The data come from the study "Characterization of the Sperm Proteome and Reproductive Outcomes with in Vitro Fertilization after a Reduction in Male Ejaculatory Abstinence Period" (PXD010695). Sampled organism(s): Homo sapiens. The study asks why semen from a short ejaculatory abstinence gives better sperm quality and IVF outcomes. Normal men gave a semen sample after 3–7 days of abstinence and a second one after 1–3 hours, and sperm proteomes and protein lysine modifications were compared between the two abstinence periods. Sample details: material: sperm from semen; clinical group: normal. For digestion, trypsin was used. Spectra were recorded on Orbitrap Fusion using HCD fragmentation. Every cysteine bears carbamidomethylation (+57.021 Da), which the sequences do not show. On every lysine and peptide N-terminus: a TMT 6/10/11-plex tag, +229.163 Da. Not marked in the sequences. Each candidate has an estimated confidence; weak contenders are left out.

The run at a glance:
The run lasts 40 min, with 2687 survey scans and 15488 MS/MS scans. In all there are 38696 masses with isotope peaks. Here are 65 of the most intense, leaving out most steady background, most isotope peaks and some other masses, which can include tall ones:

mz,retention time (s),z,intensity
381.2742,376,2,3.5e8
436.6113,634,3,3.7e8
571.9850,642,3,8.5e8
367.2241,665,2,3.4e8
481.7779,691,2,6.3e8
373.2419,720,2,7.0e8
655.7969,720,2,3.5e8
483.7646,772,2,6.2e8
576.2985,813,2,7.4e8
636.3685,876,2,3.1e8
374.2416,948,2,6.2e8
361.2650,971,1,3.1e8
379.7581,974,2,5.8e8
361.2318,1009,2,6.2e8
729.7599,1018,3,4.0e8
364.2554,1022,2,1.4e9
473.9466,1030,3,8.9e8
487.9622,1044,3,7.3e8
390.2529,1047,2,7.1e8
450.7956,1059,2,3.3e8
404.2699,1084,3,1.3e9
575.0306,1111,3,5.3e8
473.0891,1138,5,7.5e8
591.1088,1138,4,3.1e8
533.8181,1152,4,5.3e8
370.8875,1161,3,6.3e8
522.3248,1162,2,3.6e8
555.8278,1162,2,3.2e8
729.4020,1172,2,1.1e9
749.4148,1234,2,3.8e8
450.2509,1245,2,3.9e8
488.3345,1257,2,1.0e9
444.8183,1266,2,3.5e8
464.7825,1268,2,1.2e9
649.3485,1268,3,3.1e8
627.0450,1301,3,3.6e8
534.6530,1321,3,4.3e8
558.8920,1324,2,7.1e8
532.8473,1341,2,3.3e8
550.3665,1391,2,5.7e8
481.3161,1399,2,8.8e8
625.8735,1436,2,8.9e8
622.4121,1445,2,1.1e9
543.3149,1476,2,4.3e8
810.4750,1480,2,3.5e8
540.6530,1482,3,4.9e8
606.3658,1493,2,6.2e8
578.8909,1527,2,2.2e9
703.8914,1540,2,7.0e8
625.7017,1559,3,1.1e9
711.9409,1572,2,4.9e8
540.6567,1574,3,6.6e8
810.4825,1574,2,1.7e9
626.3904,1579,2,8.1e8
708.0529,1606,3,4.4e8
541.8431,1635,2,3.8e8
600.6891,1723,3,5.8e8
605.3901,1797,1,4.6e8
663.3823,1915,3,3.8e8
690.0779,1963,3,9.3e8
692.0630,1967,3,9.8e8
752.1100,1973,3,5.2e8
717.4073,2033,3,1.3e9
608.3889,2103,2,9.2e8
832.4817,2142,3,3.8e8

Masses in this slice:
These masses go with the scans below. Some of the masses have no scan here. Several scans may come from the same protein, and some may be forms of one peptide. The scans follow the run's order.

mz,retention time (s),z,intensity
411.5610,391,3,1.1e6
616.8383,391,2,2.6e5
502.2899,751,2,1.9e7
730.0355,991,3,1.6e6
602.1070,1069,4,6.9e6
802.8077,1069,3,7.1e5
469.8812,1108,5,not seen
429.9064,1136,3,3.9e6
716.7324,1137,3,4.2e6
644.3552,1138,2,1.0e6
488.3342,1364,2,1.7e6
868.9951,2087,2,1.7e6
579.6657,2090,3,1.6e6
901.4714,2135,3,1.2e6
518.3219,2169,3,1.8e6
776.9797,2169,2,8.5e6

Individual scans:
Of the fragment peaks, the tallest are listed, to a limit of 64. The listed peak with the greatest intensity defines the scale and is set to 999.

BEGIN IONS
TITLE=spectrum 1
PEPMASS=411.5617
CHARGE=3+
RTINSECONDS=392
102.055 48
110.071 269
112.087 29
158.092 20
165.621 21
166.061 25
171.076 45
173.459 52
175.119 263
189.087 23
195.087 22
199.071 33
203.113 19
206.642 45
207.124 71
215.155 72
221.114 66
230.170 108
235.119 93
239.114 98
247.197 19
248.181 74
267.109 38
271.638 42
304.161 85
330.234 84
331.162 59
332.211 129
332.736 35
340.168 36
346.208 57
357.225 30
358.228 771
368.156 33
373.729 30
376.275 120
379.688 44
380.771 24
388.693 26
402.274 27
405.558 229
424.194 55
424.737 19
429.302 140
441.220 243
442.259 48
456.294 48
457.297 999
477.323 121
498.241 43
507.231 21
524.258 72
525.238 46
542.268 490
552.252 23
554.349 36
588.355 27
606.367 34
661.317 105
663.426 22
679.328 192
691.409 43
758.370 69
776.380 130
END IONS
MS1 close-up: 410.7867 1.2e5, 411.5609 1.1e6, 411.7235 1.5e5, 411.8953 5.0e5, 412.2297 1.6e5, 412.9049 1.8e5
Top hit: QVPHTHER
Probability: 0.99
Annotated peaks: 102.055 Imm-E | 110.071 Imm-H | 112.087 Imm-R-NH3 | 158.092 y_1-NH3 | 175.119 y_1 | 207.124 int(PH-CO) | 221.114 y_3²⁺ | 230.170 intact tag | 235.119 int(PH) | 239.114 int(HT) | 267.109 int(HE) | 271.638 y_4²⁺ | 304.161 y_2 | 330.234 a_1 | 331.162 y_5-H2O²⁺ | 340.168 y_5²⁺ | 346.208 b_4²⁺ | 358.228 b_1 | 368.156 int(THE) | 379.688 y_6-H2O²⁺ | 388.693 y_6²⁺ | 405.558 prec-H2O³⁺ | 424.194 y_3-NH3 | 429.302 a_2 | 441.220 y_3 | 457.297 b_2 | 524.258 y_4-H2O | 525.238 y_4-NH3 | 542.268 y_4 | 554.349 b_3 | 661.317 y_5-H2O | 679.328 y_5 | 691.409 b_4 | 758.370 y_6-H2O | 776.380 y_6

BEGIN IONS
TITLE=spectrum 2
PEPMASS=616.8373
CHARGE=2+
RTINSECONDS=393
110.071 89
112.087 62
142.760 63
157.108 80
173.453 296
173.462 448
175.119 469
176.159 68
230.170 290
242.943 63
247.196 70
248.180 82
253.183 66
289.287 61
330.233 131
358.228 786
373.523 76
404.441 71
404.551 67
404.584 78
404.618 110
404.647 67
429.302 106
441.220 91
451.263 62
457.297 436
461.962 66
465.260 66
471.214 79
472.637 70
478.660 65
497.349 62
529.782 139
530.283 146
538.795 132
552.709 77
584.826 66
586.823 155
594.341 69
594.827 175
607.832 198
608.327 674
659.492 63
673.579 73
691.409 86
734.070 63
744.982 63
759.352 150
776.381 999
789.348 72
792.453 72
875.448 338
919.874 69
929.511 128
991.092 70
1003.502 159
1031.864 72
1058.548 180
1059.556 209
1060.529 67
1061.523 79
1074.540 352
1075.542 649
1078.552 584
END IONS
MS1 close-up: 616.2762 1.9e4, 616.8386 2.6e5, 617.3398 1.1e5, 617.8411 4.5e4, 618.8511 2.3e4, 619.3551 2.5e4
Same neutral mass as scan 1, in a different charge state and at about the same time. Recurring here: scan 1's b_1, b_2, b_4, y_1, y_3 and y_6.
Top hit: QVPHTHER
Probability: 0.98
Annotated peaks: 110.071 Imm-H | 112.087 Imm-R-NH3 | 157.108 y_1-H2O | 175.119 y_1 | 230.170 intact tag | 330.233 a_1 | 358.228 b_1 | 429.302 a_2 | 441.220 y_3 | 457.297 b_2 | 465.260 b_6²⁺ | 529.782 b_7²⁺ | 530.283 b_7²⁺ 13C | 607.832 prec-H2O²⁺ | 608.327 prec-NH3²⁺ | 691.409 b_4 | 759.352 y_6-NH3 | 776.381 y_6 | 792.453 b_5 | 875.448 y_7 | 929.511 b_6 | 1058.548 b_7 | 1059.556 b_7 13C

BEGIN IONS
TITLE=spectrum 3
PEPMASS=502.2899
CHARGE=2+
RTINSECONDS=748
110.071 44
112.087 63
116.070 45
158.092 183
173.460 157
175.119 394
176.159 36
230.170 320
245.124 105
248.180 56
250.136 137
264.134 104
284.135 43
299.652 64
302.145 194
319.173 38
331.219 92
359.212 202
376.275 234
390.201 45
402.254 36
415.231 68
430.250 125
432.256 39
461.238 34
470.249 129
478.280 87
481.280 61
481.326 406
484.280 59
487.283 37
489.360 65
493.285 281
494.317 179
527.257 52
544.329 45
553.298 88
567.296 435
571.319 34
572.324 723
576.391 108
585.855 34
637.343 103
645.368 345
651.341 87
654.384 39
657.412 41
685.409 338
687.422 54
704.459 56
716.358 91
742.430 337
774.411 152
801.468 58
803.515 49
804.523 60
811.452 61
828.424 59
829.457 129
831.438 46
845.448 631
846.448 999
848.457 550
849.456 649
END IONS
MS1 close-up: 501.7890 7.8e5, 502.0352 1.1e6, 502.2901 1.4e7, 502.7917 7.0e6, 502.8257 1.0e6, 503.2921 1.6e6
Top hit: EAAALGSR
Probability: 0.98
Annotated peaks: 112.087 Imm-R-NH3 | 158.092 y_1-NH3 | 175.119 y_1 | 230.170 intact tag | 245.124 y_2-NH3 | 302.145 y_3-NH3 | 319.173 y_3 | 331.219 a_1 | 359.212 b_1 | 402.254 a_2 | 415.231 y_4-NH3 | 430.250 b_2 | 432.256 y_4 | 493.285 prec-H2O²⁺ | 544.329 a_4 | 572.324 b_4 | 645.368 y_7 | 657.412 a_5 | 685.409 b_5 | 742.430 b_6 | 801.468 a_7 | 811.452 b_7-H2O | 829.457 b_7

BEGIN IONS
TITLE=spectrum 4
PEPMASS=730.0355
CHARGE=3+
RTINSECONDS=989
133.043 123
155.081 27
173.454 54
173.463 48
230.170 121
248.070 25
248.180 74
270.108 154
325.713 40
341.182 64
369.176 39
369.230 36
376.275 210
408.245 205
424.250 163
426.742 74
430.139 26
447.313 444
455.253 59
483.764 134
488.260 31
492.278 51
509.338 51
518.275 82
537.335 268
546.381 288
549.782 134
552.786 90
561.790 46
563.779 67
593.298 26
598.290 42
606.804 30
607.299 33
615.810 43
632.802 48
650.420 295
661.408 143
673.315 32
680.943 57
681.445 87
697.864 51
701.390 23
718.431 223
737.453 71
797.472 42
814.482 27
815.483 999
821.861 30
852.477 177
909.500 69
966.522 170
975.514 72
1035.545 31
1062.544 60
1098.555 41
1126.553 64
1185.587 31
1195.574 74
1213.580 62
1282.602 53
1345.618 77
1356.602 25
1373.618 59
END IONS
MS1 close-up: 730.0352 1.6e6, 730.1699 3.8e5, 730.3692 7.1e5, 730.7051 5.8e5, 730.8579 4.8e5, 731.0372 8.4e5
Top hit: GHIISDGGCSCPGDVAK
Probability: 0.99
Annotated peaks: 133.043 Imm-C(cam) | 155.081 int(PG) | 230.170 intact tag | 248.070 int(CS) | 270.108 int(PGD) | 325.713 b_4²⁺ | 369.176 int(PGDV) | 369.230 b_5²⁺ | 376.275 y_1 | 408.245 y_6²⁺ | 424.250 b_2 | 426.742 b_6²⁺ | 430.139 int(CPGD) | 447.313 y_2 | 455.253 b_7²⁺ | 483.764 b_8²⁺ | 488.260 y_7²⁺ | 509.338 a_3 | 537.335 b_3 | 546.381 y_3 | 563.779 b_9²⁺ | 598.290 b_10-H2O²⁺ | 607.299 b_10²⁺ | 650.420 b_4 | 661.408 y_4 | 718.431 y_5 | 737.453 b_5 | 797.472 y_6-H2O | 815.483 y_6 | 821.861 b_14²⁺ | 852.477 b_6 | 909.500 b_7 | 966.522 b_8 | 975.514 y_7 | 1062.544 y_8 | 1098.555 a_9 | 1126.553 b_9 | 1185.587 a_10 | 1195.574 b_10-H2O | 1213.580 b_10 | 1345.618 a_11 | 1373.618 b_11

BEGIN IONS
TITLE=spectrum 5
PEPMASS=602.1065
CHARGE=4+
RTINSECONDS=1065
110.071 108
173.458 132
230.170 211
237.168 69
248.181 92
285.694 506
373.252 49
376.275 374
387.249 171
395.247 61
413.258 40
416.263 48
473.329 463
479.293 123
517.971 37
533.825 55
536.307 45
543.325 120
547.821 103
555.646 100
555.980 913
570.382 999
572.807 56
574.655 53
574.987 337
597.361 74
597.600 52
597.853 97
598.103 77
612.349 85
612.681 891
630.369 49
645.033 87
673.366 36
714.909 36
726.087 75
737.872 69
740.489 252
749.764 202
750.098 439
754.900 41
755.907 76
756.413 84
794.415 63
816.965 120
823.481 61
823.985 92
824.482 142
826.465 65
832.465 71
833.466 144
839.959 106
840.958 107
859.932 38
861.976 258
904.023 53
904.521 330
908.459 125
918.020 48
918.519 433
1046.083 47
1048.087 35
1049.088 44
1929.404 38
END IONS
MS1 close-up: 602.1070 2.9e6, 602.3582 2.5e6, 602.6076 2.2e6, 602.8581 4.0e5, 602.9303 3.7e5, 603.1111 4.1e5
Top hit: GKEPCKYDGIPPK
Probability: 0.99
Annotated peaks: 230.170 intact tag | 237.168 y_2²⁺ | 285.694 y_3²⁺ | 376.275 y_1 | 387.249 b_3²⁺ | 473.329 y_2 | 555.980 b_8³⁺ | 570.382 y_3 | 574.987 b_9³⁺ | 597.600 prec-H2O⁴⁺ | 597.853 prec-NH3⁴⁺ | 598.103 prec-NH3⁴⁺ 13C | 612.681 b_10³⁺ | 645.033 b_11³⁺ | 740.489 y_5 | 816.965 y_10²⁺ | 833.466 b_8²⁺ | 861.976 b_9²⁺ | 918.519 b_10²⁺

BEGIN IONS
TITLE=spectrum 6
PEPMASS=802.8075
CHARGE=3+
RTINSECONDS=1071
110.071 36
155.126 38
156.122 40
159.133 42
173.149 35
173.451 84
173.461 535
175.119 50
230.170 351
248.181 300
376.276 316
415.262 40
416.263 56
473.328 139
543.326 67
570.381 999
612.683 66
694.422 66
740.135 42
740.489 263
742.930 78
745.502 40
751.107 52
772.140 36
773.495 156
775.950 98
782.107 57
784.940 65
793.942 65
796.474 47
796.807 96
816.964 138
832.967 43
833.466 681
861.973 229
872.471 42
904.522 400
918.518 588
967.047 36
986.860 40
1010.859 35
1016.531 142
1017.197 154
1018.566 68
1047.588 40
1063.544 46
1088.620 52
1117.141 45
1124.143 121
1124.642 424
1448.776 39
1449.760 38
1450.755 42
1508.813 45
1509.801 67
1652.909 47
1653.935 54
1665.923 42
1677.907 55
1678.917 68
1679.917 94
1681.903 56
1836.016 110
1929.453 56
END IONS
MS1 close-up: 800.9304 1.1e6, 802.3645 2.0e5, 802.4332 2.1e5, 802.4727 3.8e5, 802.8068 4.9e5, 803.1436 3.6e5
Top hit: GKEPCKYDGIPPK selected as M+1
Probability: 0.99
Annotated peaks: 230.170 intact tag | 376.276 y_1 | 473.328 y_2 | 570.381 y_3 | 694.422 b_6²⁺ | 740.489 y_5 | 745.502 a_3 | 773.495 b_3 | 775.950 b_7²⁺ | 796.474 prec-H2O³⁺ | 796.807 prec-NH3³⁺ | 816.964 y_10²⁺ | 833.466 b_8²⁺ | 861.973 b_9²⁺ | 872.471 y_11-H2O²⁺ | 918.518 b_10²⁺ | 967.047 b_11²⁺ | 1018.566 y_7 | 1665.923 b_8 | 1836.016 b_10

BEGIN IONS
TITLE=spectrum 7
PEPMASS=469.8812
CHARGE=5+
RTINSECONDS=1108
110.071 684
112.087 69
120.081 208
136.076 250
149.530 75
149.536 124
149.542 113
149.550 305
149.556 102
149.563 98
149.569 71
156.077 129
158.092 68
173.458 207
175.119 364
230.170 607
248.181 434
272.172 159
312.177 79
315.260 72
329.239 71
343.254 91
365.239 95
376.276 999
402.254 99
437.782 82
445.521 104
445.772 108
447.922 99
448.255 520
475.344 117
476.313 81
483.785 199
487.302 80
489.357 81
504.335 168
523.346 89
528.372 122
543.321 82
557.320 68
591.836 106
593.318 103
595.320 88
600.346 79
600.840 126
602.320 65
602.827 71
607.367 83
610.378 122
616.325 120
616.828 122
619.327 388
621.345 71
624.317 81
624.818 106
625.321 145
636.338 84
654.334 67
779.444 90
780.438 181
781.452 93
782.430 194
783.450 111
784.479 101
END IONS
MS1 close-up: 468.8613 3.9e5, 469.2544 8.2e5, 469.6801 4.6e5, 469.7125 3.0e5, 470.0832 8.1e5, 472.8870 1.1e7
Top hit: unknown

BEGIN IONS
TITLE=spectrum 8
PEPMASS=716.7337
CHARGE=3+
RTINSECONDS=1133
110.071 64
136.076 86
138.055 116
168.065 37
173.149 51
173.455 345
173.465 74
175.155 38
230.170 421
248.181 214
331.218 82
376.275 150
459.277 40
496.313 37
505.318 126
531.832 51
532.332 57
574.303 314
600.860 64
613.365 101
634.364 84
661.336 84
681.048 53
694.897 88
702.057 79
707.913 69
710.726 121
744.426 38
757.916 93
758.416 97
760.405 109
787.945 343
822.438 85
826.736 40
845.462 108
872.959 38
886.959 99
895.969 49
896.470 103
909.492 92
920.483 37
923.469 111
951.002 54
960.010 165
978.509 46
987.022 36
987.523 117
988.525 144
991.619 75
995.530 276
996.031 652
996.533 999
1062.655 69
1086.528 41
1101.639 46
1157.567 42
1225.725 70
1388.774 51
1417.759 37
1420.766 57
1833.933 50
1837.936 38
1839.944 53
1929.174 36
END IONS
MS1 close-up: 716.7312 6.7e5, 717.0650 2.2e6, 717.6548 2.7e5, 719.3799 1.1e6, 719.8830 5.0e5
Top hit: TQDSVYYAKEEK
Probability: 0.99
Annotated peaks: 136.076 Imm-Y | 230.170 intact tag | 331.218 b_1 | 376.275 y_1 | 459.277 b_2 | 496.313 y_4²⁺ | 505.318 y_2 | 531.832 y_5²⁺ | 532.332 y_5²⁺ 13C | 574.303 b_3 | 613.365 y_6²⁺ | 634.364 y_3 | 661.336 b_4 | 694.897 y_7²⁺ | 710.726 prec-H2O³⁺ | 744.426 y_8²⁺ | 757.916 b_9²⁺ | 758.416 b_9²⁺ 13C | 760.405 b_5 | 787.945 y_9²⁺ | 822.438 b_10²⁺ | 845.462 y_10²⁺ | 886.959 b_11²⁺ | 909.492 y_11²⁺ | 923.469 b_6 | 991.619 y_4 | 1062.655 y_5 | 1086.528 b_7 | 1157.567 b_8 | 1225.725 y_6 | 1388.774 y_7

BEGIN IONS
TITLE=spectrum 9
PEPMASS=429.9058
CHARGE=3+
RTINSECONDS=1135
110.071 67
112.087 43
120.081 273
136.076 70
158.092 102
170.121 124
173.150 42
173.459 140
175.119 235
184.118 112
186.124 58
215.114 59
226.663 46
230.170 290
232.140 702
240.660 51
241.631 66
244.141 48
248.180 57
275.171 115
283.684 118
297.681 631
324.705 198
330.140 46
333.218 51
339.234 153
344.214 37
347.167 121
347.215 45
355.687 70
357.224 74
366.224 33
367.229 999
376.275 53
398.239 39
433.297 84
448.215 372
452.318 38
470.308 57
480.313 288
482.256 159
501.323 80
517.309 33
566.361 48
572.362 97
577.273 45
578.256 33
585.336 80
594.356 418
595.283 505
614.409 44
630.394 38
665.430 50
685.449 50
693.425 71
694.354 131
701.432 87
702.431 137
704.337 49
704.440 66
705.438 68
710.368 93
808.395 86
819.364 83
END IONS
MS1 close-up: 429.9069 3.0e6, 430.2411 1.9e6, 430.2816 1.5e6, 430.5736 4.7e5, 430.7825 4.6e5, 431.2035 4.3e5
Top hit: HINVFTN(+0.98)GR
Probability: 0.99
Annotated peaks: 110.071 Imm-H | 112.087 Imm-R-NH3 | 120.081 Imm-F | 158.092 y_1-NH3 | 175.119 y_1 | 184.118 b_1²⁺ | 215.114 y_2-NH3 | 230.170 intact tag | 232.140 y_2 | 240.660 b_2²⁺ | 297.681 b_3²⁺ | 330.140 y_3-NH3 | 339.234 a_1 | 347.167 y_3 | 347.215 b_4²⁺ | 367.229 b_1 | 448.215 y_4 | 452.318 a_2 | 480.313 b_2 | 566.361 a_3 | 577.273 y_5-H2O | 578.256 y_5-NH3 | 594.356 b_3 | 595.283 y_5 | 665.430 a_4 | 693.425 b_4 | 694.354 y_6 | 808.395 y_7

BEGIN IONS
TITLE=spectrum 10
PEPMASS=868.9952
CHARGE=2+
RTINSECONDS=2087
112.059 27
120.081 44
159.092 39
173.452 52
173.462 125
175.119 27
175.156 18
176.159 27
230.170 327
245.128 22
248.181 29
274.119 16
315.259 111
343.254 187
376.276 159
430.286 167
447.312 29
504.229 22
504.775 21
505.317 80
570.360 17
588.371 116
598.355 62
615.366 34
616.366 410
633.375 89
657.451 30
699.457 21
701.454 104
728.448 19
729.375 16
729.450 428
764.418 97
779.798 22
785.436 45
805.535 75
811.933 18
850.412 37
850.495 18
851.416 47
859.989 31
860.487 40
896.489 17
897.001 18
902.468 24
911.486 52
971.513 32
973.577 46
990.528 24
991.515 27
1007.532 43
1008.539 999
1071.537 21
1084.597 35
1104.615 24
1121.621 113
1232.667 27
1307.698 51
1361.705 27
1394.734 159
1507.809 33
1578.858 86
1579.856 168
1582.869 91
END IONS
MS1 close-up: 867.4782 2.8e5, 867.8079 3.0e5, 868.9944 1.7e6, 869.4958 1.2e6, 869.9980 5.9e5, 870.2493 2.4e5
Top hit: ISWIPFMQEK
Probability: 0.99
Annotated peaks: 120.081 Imm-F | 159.092 Imm-W | 230.170 intact tag | 245.128 int(PF) | 274.119 int(SW) | 315.259 a_1 | 343.254 b_1 | 376.276 y_1 | 430.286 b_2 | 504.229 int(PFMQ) | 504.775 y_6²⁺ | 505.317 y_2 | 588.371 a_3 | 598.355 b_3-H2O | 615.366 y_3-H2O | 616.366 b_3 | 633.375 y_3 | 701.454 a_4 | 729.450 b_4 | 764.418 y_4 | 859.989 prec-H2O²⁺ | 860.487 prec-NH3²⁺ | 911.486 y_5 | 973.577 b_6 | 990.528 y_6-H2O | 991.515 y_6-NH3 | 1008.539 y_6 | 1104.615 b_7 | 1121.621 y_7 | 1232.667 b_8 | 1307.698 y_8 | 1361.705 b_9 | 1394.734 y_9

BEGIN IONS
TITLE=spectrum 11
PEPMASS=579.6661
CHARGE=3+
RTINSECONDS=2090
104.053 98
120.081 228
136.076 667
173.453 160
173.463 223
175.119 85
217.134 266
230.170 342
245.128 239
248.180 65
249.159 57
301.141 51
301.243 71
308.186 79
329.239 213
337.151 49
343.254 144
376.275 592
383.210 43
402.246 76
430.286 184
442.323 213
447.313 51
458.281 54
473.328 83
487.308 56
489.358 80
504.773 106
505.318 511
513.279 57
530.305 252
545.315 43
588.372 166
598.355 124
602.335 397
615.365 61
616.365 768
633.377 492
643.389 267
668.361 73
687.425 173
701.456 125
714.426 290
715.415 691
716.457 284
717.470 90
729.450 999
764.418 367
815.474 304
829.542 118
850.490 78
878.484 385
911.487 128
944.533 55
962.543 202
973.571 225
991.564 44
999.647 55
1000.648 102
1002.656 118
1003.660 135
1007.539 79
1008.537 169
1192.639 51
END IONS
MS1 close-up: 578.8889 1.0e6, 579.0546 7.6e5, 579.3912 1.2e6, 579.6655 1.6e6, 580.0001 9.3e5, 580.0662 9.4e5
The same neutral mass as scan 10, in a different charge state and at about the same time. The peaks in common include scan 10's b_6, y_1, y_2, y_3, y_4, y_5, y_6 and y_6²⁺.
Top hit: ISWIPFMQEK
Probability: 0.99
Annotated peaks: 104.053 Imm-M | 120.081 Imm-F | 217.134 int(PF-CO) | 230.170 intact tag | 245.128 int(PF) | 308.186 y_3-H2O²⁺ | 343.254 b_1 | 376.275 y_1 | 430.286 b_2 | 487.308 y_2-H2O | 504.773 y_6²⁺ | 505.318 y_2 | 588.372 a_3 | 598.355 b_3-H2O | 615.365 y_3-H2O | 616.365 b_3 | 633.377 y_3 | 701.456 a_4 | 729.450 b_4 | 764.418 y_4 | 911.487 y_5 | 973.571 b_6 | 1008.537 y_6

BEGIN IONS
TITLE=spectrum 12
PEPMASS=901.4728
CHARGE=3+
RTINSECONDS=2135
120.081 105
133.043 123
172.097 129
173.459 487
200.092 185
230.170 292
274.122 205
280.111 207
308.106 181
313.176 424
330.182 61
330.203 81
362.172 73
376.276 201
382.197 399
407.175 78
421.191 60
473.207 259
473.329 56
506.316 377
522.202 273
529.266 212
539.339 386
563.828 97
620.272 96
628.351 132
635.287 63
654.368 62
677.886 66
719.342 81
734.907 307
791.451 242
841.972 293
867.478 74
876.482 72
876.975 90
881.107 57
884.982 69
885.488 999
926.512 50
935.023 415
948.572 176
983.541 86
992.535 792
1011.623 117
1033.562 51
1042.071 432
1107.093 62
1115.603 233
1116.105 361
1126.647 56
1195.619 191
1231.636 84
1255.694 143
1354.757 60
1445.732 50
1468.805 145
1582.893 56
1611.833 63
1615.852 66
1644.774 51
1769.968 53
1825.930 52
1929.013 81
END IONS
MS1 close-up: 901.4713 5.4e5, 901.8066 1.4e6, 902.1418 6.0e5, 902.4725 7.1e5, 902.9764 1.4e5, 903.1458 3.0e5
Top hit: no reliable match

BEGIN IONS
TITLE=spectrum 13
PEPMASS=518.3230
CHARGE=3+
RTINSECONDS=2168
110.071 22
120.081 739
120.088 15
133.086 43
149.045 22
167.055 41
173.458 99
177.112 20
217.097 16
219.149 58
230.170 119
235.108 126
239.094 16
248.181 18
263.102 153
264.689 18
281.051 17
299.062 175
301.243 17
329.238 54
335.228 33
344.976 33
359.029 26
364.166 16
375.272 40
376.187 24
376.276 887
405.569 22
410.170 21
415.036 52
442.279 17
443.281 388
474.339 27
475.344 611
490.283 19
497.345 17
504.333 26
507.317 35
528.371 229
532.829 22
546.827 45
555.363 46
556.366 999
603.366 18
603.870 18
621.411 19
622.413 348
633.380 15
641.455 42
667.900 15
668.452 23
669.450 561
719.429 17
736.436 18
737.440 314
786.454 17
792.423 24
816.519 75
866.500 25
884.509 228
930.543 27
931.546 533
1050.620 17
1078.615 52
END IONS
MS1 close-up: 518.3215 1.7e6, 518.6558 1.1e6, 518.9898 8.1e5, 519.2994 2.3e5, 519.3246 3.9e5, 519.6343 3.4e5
Top hit: VNILFDFVK
Probability: 0.99
Annotated peaks: 120.081 Imm-F | 230.170 intact tag | 235.108 int(FD-CO) | 263.102 int(FD) | 301.243 a_1 | 329.238 b_1 | 376.187 int(LFD) | 376.276 y_1 | 410.170 int(FDF) | 443.281 b_2 | 475.344 y_2 | 528.371 a_3 | 556.366 b_3 | 622.413 y_3 | 641.455 a_4 | 669.450 b_4 | 719.429 y_4-H2O | 737.440 y_4 | 816.519 b_5 | 866.500 y_5-H2O | 884.509 y_5 | 931.546 b_6 | 1050.620 a_7 | 1078.615 b_7

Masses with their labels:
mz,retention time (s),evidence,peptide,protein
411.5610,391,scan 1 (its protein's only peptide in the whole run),QVPHTHER,WDR64 (rests on one peptide)
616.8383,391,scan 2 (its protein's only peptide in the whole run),QVPHTHER,WDR64 (rests on one peptide)
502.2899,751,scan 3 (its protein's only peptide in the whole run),EAAALGSR,ATP6V1G1 (rests on one peptide)
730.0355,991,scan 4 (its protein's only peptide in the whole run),GHIISDGGCSCPGDVAK,GMPR2 (rests on one peptide)
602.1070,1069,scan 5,GKEPCKYDGIPPK,DCDC2C
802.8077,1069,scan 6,GKEPCKYDGIPPK selected as M+1,DCDC2C
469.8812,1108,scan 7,no label,-
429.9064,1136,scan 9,HINVFTN(+0.98)GR,DCDC2C
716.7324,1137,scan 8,TQDSVYYAKEEK,DCDC2C
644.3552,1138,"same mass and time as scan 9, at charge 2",HINVFTN(+0.98)GR,DCDC2C
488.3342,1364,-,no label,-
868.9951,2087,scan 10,ISWIPFMQEK,OGA
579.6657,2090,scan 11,ISWIPFMQEK,OGA
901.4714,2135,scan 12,no label,-
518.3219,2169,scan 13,VNILFDFVK,EIF5
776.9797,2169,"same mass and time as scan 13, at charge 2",VNILFDFVK,EIF5

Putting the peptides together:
- Scans 5, 6, 8 and 9: 3 peptides of Doublecortin domain-containing protein 2C (DCDC2C, A8MYV0). These scans cover residues 137-145 and 247-271 of its 364 residues.